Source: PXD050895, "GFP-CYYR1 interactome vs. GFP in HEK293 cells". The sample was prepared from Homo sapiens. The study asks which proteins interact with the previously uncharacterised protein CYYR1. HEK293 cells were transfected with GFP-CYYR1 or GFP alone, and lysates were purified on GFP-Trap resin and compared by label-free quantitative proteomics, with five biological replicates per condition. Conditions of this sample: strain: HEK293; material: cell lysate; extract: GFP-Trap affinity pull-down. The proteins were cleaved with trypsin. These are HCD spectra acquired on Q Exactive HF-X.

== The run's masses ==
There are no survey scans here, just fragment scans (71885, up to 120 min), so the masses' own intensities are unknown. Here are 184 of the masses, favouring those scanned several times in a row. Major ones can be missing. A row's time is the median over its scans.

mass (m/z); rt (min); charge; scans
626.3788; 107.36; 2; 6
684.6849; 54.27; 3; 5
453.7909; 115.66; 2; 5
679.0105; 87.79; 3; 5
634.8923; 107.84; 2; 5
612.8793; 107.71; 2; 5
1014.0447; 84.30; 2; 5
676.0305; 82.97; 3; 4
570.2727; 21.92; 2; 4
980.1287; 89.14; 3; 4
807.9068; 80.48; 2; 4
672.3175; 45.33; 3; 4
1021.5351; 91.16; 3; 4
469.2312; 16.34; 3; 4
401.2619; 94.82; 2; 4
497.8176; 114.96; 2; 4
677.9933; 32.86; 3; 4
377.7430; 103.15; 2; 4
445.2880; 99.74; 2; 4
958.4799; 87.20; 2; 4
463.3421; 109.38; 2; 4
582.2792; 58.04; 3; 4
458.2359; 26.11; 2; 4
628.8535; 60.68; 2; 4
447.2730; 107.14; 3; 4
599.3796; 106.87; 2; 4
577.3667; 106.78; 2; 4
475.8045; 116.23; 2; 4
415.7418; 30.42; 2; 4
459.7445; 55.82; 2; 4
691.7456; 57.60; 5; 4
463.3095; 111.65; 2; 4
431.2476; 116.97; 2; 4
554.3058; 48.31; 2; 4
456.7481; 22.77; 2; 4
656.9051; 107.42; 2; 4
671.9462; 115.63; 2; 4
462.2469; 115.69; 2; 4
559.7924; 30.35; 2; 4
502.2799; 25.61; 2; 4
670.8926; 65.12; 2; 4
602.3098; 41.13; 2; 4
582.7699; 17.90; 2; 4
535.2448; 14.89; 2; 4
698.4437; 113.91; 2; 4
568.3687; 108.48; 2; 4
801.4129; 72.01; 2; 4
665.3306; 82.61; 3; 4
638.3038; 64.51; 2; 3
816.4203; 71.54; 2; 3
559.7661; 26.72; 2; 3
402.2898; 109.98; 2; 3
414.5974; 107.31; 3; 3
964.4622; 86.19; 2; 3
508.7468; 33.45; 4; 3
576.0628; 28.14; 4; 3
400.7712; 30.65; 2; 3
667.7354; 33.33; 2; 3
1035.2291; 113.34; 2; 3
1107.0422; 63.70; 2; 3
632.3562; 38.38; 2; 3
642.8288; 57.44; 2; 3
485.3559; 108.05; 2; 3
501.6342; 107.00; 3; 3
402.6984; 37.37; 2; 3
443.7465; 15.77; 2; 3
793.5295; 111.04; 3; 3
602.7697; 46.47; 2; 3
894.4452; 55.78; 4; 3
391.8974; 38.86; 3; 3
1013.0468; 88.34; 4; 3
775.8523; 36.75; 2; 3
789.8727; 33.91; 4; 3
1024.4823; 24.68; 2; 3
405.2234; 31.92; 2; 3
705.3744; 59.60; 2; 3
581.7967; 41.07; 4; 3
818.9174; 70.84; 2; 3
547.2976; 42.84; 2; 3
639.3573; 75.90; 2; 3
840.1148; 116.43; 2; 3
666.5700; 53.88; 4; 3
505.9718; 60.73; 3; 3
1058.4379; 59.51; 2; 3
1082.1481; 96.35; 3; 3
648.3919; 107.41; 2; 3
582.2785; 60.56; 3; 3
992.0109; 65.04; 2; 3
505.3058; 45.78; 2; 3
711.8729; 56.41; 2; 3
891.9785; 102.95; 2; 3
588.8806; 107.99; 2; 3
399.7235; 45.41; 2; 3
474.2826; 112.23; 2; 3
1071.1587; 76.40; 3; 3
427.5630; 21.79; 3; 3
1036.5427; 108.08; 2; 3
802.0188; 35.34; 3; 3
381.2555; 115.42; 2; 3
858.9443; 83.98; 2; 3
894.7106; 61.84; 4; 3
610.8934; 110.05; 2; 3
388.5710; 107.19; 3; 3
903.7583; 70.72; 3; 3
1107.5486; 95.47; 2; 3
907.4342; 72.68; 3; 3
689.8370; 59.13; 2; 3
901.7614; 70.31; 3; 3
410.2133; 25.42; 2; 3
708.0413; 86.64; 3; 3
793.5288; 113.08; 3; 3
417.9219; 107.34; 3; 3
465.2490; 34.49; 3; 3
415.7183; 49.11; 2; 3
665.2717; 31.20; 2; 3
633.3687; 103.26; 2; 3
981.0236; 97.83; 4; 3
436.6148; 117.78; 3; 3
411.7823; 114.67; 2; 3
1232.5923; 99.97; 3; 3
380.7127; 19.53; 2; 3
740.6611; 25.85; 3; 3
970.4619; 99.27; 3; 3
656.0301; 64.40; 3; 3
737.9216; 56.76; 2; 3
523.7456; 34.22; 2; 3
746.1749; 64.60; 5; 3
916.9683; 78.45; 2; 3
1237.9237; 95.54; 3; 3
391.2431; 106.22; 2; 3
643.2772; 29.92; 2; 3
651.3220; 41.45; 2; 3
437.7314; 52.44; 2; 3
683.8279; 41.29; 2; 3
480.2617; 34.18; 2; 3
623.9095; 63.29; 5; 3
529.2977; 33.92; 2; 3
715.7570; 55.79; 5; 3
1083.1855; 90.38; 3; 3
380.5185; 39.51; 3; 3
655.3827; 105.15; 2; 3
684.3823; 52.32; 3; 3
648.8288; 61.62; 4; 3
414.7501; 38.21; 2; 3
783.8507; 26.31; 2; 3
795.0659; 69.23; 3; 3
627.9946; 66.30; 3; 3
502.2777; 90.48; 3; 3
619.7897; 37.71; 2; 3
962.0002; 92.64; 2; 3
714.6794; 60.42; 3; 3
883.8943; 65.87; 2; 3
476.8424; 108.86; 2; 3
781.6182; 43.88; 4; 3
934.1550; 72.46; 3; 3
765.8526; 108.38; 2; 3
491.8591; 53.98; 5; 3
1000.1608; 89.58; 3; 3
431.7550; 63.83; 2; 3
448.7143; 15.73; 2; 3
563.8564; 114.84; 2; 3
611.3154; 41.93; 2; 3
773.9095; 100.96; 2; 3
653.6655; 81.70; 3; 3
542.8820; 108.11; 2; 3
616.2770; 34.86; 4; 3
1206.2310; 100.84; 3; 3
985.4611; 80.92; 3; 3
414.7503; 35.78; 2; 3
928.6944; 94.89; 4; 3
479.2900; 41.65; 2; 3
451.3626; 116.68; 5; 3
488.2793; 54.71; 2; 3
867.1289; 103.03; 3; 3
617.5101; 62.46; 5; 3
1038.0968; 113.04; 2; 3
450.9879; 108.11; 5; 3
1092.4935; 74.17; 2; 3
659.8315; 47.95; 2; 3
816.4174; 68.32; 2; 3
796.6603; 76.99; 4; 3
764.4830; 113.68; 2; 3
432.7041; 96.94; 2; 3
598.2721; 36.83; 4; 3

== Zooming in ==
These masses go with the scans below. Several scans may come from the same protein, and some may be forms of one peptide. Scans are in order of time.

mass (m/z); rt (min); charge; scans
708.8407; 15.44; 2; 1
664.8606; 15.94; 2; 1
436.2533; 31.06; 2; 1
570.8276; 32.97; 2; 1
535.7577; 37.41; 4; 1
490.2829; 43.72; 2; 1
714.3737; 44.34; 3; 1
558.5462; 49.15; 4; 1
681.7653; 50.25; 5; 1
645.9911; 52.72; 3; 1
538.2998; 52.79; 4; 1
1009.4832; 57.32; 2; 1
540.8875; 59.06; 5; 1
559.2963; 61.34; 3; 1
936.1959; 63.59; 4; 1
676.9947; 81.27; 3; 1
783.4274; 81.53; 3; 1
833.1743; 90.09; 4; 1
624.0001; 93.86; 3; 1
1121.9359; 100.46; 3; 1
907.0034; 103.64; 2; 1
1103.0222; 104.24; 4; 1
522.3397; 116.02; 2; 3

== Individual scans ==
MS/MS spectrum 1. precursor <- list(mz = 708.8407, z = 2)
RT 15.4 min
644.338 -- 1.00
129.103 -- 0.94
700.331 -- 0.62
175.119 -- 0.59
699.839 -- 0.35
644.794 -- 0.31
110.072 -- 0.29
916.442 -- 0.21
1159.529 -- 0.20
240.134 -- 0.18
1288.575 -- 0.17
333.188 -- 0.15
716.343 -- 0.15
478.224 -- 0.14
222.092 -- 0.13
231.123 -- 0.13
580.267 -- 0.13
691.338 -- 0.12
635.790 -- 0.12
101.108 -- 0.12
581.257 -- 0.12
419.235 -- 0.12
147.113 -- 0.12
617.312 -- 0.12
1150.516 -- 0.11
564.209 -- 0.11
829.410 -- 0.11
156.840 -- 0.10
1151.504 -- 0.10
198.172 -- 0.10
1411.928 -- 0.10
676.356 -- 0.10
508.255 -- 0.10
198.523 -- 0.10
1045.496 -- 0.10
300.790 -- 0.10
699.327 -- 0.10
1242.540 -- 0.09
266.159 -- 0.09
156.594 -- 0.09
Peak labels:
175.119 → y1 +R
478.224 → y4 +STD
716.343 → y6 +TH
829.410 → y7 +L
916.442 → y8 +S
1045.496 → y9 +E
1159.529 → y10 +N
580.267 → y10^2+
1288.575 → y11 +E
644.794 → y11^2+
1242.540 → b11
635.790 → y11-H2O^2+
240.134 → b2-H2O
101.108 → a1
699.839 → parent-H2O^2+
700.331 → parent-NH3^2+
110.072 → imm(H)
Hits:
  KENESLTHSTDR - 99%

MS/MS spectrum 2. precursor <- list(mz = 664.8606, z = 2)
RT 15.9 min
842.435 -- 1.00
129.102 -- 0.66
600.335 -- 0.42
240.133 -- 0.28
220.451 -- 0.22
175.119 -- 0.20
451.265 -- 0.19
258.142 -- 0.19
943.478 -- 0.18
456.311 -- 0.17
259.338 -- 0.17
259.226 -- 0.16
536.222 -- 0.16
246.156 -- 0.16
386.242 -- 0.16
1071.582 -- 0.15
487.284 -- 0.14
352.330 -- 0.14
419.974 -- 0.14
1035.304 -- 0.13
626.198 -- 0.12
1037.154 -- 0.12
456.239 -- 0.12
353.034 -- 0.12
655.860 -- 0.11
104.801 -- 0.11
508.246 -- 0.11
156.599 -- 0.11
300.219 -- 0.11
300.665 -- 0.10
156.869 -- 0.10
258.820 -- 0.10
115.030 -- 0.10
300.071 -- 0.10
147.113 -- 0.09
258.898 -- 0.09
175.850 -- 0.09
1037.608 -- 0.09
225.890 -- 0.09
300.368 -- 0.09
Peak labels:
175.119 → y1 +R
246.156 → y2 +A
842.435 → y8
943.478 → y9 +T
1071.582 → y10 +K
258.142 → b2 +KE
386.242 → b3 +K
487.284 → b4 +T
240.133 → b2-H2O
655.860 → parent-H2O^2+
Hits:
  KEKTPATTPEAR - 90%

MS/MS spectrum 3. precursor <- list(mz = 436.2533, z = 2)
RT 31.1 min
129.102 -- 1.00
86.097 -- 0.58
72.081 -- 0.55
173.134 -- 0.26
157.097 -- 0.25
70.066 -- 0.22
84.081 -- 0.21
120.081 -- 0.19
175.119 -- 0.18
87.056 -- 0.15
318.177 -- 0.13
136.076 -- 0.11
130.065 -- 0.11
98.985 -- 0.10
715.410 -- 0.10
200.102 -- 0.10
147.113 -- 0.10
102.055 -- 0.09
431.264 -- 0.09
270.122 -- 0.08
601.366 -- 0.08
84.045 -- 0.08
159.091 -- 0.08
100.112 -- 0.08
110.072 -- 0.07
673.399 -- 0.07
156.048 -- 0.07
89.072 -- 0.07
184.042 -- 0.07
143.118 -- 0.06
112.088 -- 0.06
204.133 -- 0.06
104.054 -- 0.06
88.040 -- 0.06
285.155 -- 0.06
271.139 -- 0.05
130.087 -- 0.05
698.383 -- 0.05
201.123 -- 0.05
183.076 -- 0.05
Peak labels:
147.113 → y1 +K
204.133 → y2 +G
318.177 → y3 +N
431.264 → y4 +I
601.366 → y6 +GL
715.410 → y7 +N
157.097 → b2 +GV
271.139 → b3 +N
130.087 → y1-NH3
698.383 → y7-NH3
129.102 → a2
285.155 → int. NGL
72.081 → imm(V)
84.081 → imm(K-NH3)
86.097 → imm(L/I)
87.056 → imm(N)
Hits:
  GVNGLINGK - 99%

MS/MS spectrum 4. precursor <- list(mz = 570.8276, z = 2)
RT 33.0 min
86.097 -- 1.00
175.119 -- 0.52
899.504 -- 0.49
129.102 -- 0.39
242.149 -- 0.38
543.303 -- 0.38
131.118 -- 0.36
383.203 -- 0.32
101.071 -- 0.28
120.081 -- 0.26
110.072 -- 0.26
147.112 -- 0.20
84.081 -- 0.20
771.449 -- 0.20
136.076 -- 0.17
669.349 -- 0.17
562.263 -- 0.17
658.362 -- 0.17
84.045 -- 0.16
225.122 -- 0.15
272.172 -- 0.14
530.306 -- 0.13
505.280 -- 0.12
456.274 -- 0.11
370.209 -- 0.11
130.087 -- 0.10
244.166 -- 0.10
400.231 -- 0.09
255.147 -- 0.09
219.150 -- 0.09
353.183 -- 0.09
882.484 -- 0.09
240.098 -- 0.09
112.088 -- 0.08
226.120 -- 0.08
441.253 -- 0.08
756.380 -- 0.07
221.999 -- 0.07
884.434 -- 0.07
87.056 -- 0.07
Peak labels:
175.119 → y1 +R
530.306 → y4 +NQI
658.362 → y5 +Q
771.449 → y6 +L
899.504 → y7 +Q
242.149 → b2 +LQ
370.209 → b3 +Q
882.484 → y7-NH3
225.122 → b2-NH3
353.183 → b3-NH3
84.045 → imm(Q-NH3)
86.097 → imm(L/I)
87.056 → imm(N)
101.071 → imm(Q)
112.088 → imm(R-NH3)
Hits:
  LQQLQNQIR - 99%

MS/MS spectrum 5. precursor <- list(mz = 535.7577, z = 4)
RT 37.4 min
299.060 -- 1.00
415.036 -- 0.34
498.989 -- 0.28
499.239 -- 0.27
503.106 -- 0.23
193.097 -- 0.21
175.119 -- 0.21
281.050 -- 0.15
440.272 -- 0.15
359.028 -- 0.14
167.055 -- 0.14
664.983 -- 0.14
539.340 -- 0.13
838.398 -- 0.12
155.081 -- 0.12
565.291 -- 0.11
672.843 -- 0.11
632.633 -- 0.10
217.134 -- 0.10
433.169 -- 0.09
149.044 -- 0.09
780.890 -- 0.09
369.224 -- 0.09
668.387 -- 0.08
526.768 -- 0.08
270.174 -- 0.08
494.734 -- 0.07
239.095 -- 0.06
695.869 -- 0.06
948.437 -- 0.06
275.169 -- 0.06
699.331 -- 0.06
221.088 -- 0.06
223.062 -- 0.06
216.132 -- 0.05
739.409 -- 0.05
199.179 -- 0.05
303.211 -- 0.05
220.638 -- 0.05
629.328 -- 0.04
Peak labels:
303.211 → y2 +RK
440.272 → y3 +H
220.638 → y3^2+
539.340 → y4 +V
270.174 → y4^2+
668.387 → y5 +E
739.409 → y6 +A
565.291 → y9^2+ +EFN
629.328 → y10^2+ +K
672.843 → y11^2+ +S
780.890 → y13^2+ +SE
838.398 → y14^2+ +D
948.437 → y16^2+ +GY
632.633 → y16^3+
664.983 → y17^3+ +P
498.989 → y17^4+
217.134 → a2
433.169 → int. PGYD
499.239 → y17^4+ 13C
Hits:
  FPGYDSESKEFNAEVHRK - 99%

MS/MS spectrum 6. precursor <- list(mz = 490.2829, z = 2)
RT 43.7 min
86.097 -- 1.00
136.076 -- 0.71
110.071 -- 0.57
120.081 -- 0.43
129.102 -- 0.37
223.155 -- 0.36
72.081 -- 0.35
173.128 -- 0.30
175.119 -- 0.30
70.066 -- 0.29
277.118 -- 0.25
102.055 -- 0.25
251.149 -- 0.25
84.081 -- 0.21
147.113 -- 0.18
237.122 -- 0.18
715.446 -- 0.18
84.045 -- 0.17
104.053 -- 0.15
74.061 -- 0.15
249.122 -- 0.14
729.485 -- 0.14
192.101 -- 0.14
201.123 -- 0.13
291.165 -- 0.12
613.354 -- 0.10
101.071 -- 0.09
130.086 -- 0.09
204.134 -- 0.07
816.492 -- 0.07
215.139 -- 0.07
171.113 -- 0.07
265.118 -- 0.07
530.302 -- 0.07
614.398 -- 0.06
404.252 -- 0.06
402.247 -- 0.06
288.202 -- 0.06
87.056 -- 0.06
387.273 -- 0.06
Peak labels:
175.119 → y1 +R
288.202 → y2 +I
387.273 → y3 +V
614.398 → y5 +NL
715.446 → y6 +T
816.492 → y7 +T
265.118 → b2 +YT
237.122 → a2
72.081 → imm(V)
74.061 → imm(T)
86.097 → imm(L/I)
87.056 → imm(N)
136.076 → imm(Y)
Hits:
  YTTNLVIR - 99%

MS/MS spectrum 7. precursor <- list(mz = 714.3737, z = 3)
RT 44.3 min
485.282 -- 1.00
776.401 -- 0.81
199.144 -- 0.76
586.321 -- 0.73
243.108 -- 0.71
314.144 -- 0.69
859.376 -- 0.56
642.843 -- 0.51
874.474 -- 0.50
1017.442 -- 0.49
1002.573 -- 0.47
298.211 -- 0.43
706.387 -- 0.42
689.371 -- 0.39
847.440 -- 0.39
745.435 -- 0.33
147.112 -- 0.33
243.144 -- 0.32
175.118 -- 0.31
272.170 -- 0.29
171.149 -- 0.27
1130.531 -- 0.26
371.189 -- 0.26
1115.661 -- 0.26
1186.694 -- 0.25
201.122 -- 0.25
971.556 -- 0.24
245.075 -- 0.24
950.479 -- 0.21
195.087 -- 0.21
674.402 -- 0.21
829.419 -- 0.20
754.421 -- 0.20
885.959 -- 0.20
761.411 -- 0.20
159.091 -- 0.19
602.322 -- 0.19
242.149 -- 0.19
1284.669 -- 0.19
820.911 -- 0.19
Peak labels:
175.118 → y1 +R
761.411 → y6
971.556 → y8 +PL
829.419 → y14^2+
885.959 → y15^2+ +I
950.479 → y16^2+ +E
242.149 → b3 +AGI
371.189 → b4 +E
820.911 → y14-NH3^2+
Hits:
  AGIEIQEGKEDPLLEKESR - 90%
Likely also present: VVVLGTPAEEDGGGK (2+, m/z 714.37): y1 147.112, b2 199.144, b3 298.211, y9 859.376, y11 1017.442, y12 1130.531

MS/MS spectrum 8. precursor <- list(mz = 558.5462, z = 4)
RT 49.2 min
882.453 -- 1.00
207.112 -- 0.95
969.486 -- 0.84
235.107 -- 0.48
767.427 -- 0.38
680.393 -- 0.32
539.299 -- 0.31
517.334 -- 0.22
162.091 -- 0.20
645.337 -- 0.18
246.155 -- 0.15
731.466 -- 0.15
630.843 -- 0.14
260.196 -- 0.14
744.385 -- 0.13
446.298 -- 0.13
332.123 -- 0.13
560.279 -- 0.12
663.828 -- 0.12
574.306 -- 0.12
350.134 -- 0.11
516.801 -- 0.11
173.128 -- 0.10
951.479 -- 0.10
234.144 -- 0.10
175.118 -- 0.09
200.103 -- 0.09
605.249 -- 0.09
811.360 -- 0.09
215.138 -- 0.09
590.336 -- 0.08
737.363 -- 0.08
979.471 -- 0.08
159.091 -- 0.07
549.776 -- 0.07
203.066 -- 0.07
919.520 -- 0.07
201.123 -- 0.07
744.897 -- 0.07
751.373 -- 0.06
Peak labels:
175.118 → y1 +R
246.155 → y2 +A
560.279 → y5 +QAD
574.306 → b10^2+
630.843 → b11^2+ +L
Hits:
  RNVQLNDVAHLVQPSQADAR - 90%
Likely also present: FSDSYASVIK (2+, m/z 558.78): b2 235.107, y2 260.196, b3 350.134, y4 446.298, y5 517.334, y6 680.393, y7 767.427, y8 882.453, y9 969.486

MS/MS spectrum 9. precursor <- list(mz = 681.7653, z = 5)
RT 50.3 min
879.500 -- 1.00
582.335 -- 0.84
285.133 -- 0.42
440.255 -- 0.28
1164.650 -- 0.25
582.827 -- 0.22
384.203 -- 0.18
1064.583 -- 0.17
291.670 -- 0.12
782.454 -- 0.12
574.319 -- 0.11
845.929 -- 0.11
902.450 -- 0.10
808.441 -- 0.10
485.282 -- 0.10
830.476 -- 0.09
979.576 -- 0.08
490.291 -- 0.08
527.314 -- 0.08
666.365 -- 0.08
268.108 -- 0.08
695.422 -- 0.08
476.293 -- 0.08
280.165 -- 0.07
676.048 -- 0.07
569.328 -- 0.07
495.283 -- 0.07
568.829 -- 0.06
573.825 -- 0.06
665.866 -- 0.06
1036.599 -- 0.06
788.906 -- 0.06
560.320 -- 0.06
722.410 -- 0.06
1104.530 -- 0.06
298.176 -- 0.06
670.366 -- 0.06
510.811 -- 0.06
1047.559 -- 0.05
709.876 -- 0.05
Peak labels:
666.365 → y12^2+
709.876 → y13^2+ +S
788.906 → y15^2+ +GT
845.929 → y16^2+ +N
510.811 → b9^2+
808.441 → b16^2+
Hits:
  KKPTPIQLNPAPDGSAVNGTSSAETNLEALQKK - 60%

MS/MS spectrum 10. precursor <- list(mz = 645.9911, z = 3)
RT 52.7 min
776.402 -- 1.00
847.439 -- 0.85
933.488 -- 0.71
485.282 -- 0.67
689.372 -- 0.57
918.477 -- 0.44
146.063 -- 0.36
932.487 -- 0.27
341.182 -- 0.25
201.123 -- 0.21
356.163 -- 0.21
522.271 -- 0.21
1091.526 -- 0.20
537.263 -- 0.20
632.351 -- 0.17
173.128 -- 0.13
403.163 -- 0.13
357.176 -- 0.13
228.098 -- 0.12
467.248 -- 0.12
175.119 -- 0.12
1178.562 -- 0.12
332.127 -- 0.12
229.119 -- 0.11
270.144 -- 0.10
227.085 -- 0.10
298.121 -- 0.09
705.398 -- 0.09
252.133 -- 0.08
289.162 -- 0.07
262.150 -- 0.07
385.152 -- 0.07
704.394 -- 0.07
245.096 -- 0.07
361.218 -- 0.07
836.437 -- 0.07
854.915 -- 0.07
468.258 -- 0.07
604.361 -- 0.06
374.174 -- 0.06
Peak labels:
173.128 → y3^2+ +VVK
604.361 → y6 +AST
854.915 → y16^2+
Hits:
  LNSGGRWDSEVMASTVVK - 60%
Likely also present: LDQPMTEIVSR (2+, m/z 644.83): y1 175.119, b2 229.119, y2 262.150, b3 357.176, y3 361.218, y6 704.394, y8 932.487

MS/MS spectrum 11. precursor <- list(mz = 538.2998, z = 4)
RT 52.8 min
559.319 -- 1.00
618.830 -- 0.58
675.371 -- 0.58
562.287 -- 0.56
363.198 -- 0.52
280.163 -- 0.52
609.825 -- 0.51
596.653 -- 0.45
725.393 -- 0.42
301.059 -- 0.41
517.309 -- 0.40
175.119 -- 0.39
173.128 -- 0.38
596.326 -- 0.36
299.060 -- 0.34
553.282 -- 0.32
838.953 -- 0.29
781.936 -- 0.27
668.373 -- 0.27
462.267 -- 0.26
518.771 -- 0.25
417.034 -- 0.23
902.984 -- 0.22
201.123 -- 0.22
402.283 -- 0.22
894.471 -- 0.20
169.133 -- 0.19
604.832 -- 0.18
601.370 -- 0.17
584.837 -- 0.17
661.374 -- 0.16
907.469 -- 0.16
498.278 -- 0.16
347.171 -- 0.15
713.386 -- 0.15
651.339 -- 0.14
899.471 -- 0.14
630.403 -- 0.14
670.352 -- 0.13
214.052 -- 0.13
Peak labels:
175.119 → y1 +R
363.198 → y3 +TS
462.267 → y4 +V
559.319 → y5 +P
280.163 → y5^2+
899.471 → b8
518.771 → b9^2+ +H
562.287 → b10^2+ +S
618.830 → b11^2+ +L
675.371 → b12^2+ +I
670.352 → y6-H2O
553.282 → b10-H2O^2+
609.825 → b11-H2O^2+
173.128 → int. SL-CO
201.123 → int. SL
Hits:
  MLVRENGVHSLIIEPVTSR - 99%

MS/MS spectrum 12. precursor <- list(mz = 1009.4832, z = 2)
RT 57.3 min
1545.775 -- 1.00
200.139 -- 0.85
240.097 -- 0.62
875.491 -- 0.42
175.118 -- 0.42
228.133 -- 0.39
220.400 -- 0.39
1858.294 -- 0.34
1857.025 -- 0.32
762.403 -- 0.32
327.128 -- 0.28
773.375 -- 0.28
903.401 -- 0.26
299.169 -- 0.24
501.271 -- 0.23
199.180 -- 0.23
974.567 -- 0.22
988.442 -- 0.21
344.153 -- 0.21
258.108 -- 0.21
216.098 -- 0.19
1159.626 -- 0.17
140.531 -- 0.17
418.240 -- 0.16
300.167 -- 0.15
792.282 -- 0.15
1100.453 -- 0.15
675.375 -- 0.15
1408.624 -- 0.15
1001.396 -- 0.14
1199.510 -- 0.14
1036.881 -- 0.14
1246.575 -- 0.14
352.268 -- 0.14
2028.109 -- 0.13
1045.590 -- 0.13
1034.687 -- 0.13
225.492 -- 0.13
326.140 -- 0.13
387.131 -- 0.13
Peak labels:
175.118 → y1 +R
418.240 → y4 +TAA
675.375 → y7 +SGL
762.403 → y8 +S
875.491 → y9 +L
974.567 → y10 +V
1045.590 → y11 +A
1159.626 → y12 +N
1545.775 → y16
773.375 → y16^2+
258.108 → b2 +EQ
300.167 → y3-NH3
240.097 → b2-H2O
327.128 → b3-H2O
216.098 → int. QS
344.153 → int. QSQ
387.131 → int. PCAD
Hits:
  EQSQPCADNAVLSSGLTAAR - 99%

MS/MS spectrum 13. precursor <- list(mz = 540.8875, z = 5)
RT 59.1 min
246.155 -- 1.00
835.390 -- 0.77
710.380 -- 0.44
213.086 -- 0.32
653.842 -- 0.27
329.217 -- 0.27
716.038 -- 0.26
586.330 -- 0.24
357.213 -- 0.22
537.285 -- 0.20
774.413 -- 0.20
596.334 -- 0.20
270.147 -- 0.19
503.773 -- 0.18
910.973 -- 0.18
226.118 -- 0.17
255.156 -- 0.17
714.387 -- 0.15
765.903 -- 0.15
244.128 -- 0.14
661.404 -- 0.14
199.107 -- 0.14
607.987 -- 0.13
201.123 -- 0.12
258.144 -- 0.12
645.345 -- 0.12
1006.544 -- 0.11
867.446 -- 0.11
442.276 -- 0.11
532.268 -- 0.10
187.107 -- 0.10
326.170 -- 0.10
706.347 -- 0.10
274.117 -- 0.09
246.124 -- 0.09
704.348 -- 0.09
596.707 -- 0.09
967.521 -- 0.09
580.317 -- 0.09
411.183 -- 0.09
Peak labels:
1006.544 → y9
503.773 → y9^2+
596.334 → y11^2+ +GK
653.842 → y12^2+ +D
710.380 → y13^2+ +L
774.413 → y14^2+ +Q
867.446 → y15^2+ +W
910.973 → y16^2+ +S
645.345 → y17^3+ +L
716.038 → y19^3+ +PD
187.107 → b2 +VS
244.128 → b3 +G
357.213 → b4 +L
967.521 → b10
765.903 → y14-NH3^2+
226.118 → b3-H2O
329.217 → a4
537.285 → parent-H2O^5+
199.107 → int. PT
201.123 → int. LS
213.086 → int. PD
246.124 → int. SW-CO
258.144 → int. SGL
274.117 → int. SW
326.170 → int. PDL
411.183 → int. PTPD
Hits:
  VSGLPTPDLSWQLDGKPVRPDSAHK - 99%

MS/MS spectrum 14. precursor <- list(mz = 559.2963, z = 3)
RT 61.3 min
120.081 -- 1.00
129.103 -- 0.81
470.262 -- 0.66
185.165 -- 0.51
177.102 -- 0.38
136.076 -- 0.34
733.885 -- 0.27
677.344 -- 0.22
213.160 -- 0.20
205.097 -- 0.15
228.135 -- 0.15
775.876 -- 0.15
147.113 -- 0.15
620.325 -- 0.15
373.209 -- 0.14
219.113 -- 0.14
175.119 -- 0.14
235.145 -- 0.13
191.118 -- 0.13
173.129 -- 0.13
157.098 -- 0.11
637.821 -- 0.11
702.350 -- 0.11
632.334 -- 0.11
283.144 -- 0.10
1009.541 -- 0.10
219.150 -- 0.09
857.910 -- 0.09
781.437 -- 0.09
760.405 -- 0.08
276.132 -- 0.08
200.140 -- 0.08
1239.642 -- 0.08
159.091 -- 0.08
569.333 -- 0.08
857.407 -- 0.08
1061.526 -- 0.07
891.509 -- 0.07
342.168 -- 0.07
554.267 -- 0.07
Peak labels:
147.113 → y1 +K
373.209 → y3 +PE
470.262 → y4 +P
569.333 → y5 +V
760.405 → y13^2+
157.098 → b2 +GV
129.103 → a2
185.165 → int. LV-CO
213.160 → int. LV
120.081 → imm(F)
Hits:
  GVFDEKGNFLVPPEK - 90%

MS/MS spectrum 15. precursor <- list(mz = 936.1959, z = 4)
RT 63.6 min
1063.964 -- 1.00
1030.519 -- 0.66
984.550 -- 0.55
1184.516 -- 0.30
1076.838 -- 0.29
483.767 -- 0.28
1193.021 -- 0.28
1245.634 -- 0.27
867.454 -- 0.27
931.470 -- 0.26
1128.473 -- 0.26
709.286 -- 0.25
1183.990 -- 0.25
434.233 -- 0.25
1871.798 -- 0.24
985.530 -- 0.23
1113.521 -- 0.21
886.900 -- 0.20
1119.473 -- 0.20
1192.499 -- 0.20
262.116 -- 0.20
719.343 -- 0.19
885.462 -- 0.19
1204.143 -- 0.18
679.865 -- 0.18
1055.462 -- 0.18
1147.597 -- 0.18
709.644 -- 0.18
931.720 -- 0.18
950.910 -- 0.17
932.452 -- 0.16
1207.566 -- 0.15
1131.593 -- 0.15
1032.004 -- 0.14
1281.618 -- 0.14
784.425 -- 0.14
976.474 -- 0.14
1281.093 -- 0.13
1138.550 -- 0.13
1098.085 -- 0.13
Peak labels:
709.286 → y6
950.910 → y16^2+
1063.964 → y18^2+ +PE
709.644 → y18^3+
1128.473 → y19^2+ +E
1192.499 → y20^2+ +Q
784.425 → b8
885.462 → b9 +T
984.550 → b10 +V
1131.593 → b11 +F
1245.634 → b12 +N
679.865 → b13^2+ +I
1055.462 → y18-NH3^2+
1119.473 → y19-H2O^2+
1183.990 → y20-NH3^2+
867.454 → b9-H2O
434.233 → b9-H2O^2+
483.767 → b10-H2O^2+
262.116 → int. FN
Hits:
  RLLGADSATVFNIQEPEEETANQEYKVSSCEQR - 90%

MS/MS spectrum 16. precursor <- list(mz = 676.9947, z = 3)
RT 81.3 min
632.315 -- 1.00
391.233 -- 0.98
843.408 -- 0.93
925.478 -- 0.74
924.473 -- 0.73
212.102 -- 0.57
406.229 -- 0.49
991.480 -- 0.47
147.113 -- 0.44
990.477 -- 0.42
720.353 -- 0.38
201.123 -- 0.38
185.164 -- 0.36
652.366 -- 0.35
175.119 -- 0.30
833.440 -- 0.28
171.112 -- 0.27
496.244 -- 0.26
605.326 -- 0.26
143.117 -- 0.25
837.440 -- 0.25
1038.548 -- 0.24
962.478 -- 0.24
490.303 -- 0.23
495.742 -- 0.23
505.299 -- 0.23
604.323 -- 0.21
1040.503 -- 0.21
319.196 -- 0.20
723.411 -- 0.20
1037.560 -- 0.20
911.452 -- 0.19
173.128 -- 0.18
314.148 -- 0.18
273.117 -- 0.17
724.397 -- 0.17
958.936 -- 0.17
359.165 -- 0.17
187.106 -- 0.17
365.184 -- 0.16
Peak labels:
147.113 → y1 +K
391.233 → y3 +PF
490.303 → y4 +V
605.326 → y5 +D
720.353 → y6 +D
833.440 → y7 +L
171.112 → b2 +LG
143.117 → a2
Hits:
  LGADFHGTFSYLDDVPFK - 90%
Likely also present: DRVGGFPNFLSNAFVSTAK (3+, m/z 676.35): y3 319.196, y4 406.229, y5 505.299, b6 632.315, y6 652.366, y8 837.440, b8 843.408, y9 924.473, b9 990.477, y10 1037.560

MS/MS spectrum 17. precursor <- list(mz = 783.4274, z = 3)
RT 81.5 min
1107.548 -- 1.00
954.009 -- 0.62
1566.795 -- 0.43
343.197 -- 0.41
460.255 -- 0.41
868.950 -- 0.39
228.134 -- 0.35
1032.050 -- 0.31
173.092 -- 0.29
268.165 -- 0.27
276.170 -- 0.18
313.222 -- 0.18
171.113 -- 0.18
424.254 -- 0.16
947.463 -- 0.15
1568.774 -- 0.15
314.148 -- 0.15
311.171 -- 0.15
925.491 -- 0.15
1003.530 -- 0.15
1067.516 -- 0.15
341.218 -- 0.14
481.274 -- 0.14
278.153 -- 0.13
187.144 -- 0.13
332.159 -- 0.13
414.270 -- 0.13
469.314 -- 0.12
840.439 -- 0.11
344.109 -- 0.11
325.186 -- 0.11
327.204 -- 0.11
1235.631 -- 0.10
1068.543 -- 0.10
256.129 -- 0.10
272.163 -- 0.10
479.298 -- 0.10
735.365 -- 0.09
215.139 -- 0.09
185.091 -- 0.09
Peak labels:
278.153 → y2 +MK
735.365 → y6
1107.548 → y10
1235.631 → y11 +K
1566.795 → y14 +PSF
840.439 → y15^2+ +L
868.950 → y16^2+ +G
925.491 → y17^2+ +L
954.009 → y18^2+ +G
1003.530 → y19^2+ +V
1032.050 → y20^2+ +G
173.092 → b2 +AT
343.197 → b4 +IG
460.255 → y4-H2O
268.165 → b3-H2O
325.186 → b4-H2O
424.254 → b5-H2O
481.274 → b6-H2O
171.113 → int. IG
185.091 → int. PS
187.144 → int. TI-CO
215.139 → int. TI
228.134 → int. GLG
276.170 → int. FK
314.148 → int. PSF-H2O
327.204 → int. IGVG
332.159 → int. PSF
341.218 → int. GLGL
Hits:
  ATIGVGLGLPSFKPGFAEQSLMK - 99%

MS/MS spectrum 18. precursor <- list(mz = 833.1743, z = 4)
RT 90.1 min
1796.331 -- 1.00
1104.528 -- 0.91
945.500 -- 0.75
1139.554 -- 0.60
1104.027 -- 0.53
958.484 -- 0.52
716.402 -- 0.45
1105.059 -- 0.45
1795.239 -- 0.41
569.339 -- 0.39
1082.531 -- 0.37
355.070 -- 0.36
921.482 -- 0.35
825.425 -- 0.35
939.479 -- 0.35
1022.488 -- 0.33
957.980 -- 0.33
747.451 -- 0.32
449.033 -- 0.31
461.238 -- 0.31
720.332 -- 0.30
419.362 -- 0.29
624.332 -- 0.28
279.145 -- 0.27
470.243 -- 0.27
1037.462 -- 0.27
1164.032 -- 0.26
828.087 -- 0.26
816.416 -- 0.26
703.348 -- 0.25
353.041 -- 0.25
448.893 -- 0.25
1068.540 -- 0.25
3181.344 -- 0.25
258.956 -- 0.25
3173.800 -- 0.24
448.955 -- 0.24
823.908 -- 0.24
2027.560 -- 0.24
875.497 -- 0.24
Peak labels:
747.451 → y6
875.497 → y7 +Q
957.980 → y15^2+
1022.488 → y16^2+ +E
1104.027 → y17^2+ +Y
1139.554 → y18^2+ +A
624.332 → b6
939.479 → b9 +LDS
470.243 → b9^2+
921.482 → b9-H2O
461.238 → b9-H2O^2+
958.484 → y15^2+ 13C
1104.528 → y17^2+ 13C
Hits:
  ALRDPALDSLAYEYEREGLYEQAFQLLR - 60%

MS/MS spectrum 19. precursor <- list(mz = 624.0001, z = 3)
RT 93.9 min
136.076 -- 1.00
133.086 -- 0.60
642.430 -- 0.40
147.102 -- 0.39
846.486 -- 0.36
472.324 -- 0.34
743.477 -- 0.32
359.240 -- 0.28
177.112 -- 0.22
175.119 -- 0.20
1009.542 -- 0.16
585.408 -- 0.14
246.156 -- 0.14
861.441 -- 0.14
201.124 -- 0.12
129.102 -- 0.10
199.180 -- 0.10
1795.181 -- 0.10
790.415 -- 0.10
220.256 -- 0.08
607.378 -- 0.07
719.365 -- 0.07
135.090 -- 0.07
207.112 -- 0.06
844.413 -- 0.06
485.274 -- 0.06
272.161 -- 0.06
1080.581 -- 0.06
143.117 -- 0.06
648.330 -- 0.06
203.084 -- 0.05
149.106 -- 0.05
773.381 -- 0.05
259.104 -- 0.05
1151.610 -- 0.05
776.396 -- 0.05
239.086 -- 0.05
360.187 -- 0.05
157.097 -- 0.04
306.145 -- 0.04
Peak labels:
175.119 → y1 +R
246.156 → y2 +A
359.240 → y3 +L
472.324 → y4 +L
585.408 → y5 +L
642.430 → y6 +G
743.477 → y7 +T
846.486 → y8 +C
1009.542 → y9 +Y
1080.581 → y10 +A
1151.610 → y11 +A
157.097 → b2 +VG
485.274 → b5 +LTN
648.330 → b6 +Y
719.365 → b7 +A
790.415 → b8 +A
861.441 → b9 +A
773.381 → b8-NH3
844.413 → b9-NH3
129.102 → a2
272.161 → int. GLT
306.145 → int. YAA
136.076 → imm(Y)
Hits:
  VGLTNYAAAYCTGLLLAR - 99%

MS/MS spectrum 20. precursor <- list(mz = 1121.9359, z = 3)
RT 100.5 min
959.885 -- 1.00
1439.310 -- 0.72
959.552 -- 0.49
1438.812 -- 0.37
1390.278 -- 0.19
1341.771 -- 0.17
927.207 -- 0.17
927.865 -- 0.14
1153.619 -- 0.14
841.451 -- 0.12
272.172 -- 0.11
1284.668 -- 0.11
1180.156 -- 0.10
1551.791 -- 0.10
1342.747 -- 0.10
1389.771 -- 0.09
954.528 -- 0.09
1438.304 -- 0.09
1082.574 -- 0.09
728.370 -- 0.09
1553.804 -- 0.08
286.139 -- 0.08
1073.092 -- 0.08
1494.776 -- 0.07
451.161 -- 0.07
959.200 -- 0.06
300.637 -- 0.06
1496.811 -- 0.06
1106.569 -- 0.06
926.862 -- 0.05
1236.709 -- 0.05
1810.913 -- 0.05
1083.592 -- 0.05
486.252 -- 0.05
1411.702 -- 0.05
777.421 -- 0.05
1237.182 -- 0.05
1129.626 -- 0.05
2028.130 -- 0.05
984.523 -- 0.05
Peak labels:
272.172 → y2 +PR
728.370 → y6
841.451 → y7 +L
954.528 → y8 +L
1082.574 → y9 +Q
1153.619 → y10 +A
1284.668 → y11 +M
1494.776 → y13 +PI
1551.791 → y14 +G
1810.913 → y17 +GTT
777.421 → b13^2+
Hits:
  TIDEKEELRNILVGTTGPIMAQLLDNNLPR - 90%

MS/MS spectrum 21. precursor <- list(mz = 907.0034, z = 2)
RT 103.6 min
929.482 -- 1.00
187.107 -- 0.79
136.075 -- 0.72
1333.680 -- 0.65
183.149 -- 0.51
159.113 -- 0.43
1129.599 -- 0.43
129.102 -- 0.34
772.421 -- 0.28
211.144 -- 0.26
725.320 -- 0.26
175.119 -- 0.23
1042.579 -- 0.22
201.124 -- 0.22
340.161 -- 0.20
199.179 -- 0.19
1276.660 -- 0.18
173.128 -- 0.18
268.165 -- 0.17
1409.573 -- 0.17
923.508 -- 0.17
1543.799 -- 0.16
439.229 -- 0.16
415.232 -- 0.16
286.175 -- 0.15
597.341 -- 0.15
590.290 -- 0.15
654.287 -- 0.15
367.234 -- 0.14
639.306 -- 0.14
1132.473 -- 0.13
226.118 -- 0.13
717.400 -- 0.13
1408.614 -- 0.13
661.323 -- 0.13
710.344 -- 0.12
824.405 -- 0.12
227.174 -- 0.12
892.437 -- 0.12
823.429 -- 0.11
Peak labels:
175.119 → y1 +R
717.400 → y6
929.482 → y8 +PD
1042.579 → y9 +L
1129.599 → y10 +S
1276.660 → y11 +F
1333.680 → y12 +G
772.421 → y14^2+ +PI
367.234 → b4
129.102 → a2
268.165 → int. GLP
415.232 → int. PIGF
Hits:
  VGLPIGFSLPDCLQVVR - 99%

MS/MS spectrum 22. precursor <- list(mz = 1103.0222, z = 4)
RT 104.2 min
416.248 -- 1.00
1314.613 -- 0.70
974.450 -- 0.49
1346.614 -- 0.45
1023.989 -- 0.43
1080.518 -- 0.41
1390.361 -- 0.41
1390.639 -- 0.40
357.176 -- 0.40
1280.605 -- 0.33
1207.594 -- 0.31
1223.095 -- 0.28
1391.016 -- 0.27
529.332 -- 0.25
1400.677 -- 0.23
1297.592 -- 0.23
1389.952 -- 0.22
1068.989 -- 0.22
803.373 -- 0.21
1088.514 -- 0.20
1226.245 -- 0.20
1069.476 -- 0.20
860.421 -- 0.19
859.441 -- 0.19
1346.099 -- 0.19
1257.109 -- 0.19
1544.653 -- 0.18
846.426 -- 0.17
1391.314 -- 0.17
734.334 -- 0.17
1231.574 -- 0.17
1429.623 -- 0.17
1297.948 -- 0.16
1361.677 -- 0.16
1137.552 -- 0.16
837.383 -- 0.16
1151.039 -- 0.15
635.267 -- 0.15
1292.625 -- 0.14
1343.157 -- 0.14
Peak labels:
416.248 → y4
529.332 → y5 +L
859.441 → y8 +NSE
1088.514 → y10 +ND
1314.613 → y12 +PE
1429.623 → y13 +D
1544.653 → y14 +D
974.450 → y17^2+ +FQK
1023.989 → y18^2+ +V
1080.518 → y19^2+ +I
1223.095 → y22^2+ +GDI
1280.605 → y23^2+ +D
357.176 → b3 +IQD
635.267 → b5 +YD
734.334 → b6 +V
1361.677 → b12
803.373 → b14^2+ +DE
1068.989 → b19^2+
1297.592 → y12-NH3
1231.574 → b11-NH3
Hits:
  IQDYDVSLDKALDELMDGDIIVFQKDDPENDNSELPTAK - 90%

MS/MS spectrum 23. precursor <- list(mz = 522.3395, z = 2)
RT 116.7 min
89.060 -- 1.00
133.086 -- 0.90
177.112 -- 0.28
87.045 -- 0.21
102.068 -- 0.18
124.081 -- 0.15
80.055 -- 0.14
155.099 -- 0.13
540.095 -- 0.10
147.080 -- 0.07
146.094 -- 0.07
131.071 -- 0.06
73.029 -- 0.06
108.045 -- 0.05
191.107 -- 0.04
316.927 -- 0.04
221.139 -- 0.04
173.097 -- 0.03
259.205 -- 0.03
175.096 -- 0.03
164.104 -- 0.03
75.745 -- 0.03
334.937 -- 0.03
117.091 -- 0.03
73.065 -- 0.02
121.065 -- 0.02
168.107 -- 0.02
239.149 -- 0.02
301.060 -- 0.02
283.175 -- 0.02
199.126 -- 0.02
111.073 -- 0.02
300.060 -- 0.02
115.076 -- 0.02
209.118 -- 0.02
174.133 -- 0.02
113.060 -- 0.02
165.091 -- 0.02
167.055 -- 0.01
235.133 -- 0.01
Peak labels: no assignments
Hits: no peptide assigned

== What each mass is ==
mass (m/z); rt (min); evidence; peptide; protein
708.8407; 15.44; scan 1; KENESLTHSTDR; PALLD
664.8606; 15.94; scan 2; KEKTPATTPEAR; THOC2
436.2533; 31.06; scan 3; GVNGLINGK; PALLD
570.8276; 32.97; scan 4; LQQLQNQIR; PALLD
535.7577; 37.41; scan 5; FPGYDSESKEFNAEVHRK; RPL5
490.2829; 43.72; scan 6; YTTNLVIR; EIF2AK1
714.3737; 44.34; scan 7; AGIEIQEGKEDPLLEKESR; MTMR3
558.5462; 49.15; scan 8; RNVQLNDVAHLVQPSQADAR; TRMT1
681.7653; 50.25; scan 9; KKPTPIQLNPAPDGSAVNGTSSAETNLEALQKK (uncertain); MAP2K1, if the peptide is right
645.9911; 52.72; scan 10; LNSGGRWDSEVMASTVVK (uncertain); NAXE, if the peptide is right
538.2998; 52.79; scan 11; MLVRENGVHSLIIEPVTSR; PALLD
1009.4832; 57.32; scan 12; EQSQPCADNAVLSSGLTAAR; CSNK2A2
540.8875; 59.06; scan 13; VSGLPTPDLSWQLDGKPVRPDSAHK; PALLD
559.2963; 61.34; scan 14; GVFDEKGNFLVPPEK; PHYHD1
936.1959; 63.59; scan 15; RLLGADSATVFNIQEPEEETANQEYKVSSCEQR; PALLD
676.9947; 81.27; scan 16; LGADFHGTFSYLDDVPFK; UBAP1
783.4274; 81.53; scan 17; ATIGVGLGLPSFKPGFAEQSLMK; OTUD5
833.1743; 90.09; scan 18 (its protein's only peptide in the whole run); ALRDPALDSLAYEYEREGLYEQAFQLLR (uncertain); TRADD, if the peptide is right (rests on one peptide)
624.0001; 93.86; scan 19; VGLTNYAAAYCTGLLLAR; RPL5
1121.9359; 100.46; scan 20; TIDEKEELRNILVGTTGPIMAQLLDNNLPR; UBAP1
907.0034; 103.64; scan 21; VGLPIGFSLPDCLQVVR; UBAP1
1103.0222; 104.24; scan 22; IQDYDVSLDKALDELMDGDIIVFQKDDPENDNSELPTAK; USP7
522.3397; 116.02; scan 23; no label; -

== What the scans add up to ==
- Scans 1, 3, 4, 11, 13 and 15: 6 peptides of Palladin (PALLD, Q8WX93). These scans cover residues 618-626, 660-668, 935-967, 1158-1201 and 1269-1280 of its 1383 residues.
- Scans 5 and 19: 2 peptides of Large ribosomal subunit protein uL18 (RPL5, P46777). These scans cover residues 90-107 and 180-197 of its 297 residues.
- Scans 16, 20 and 21: 3 peptides of Ubiquitin-associated protein 1 (UBAP1, Q9NZ09). These scans cover residues 6-23, 34-50 and 173-202 of its 502 residues.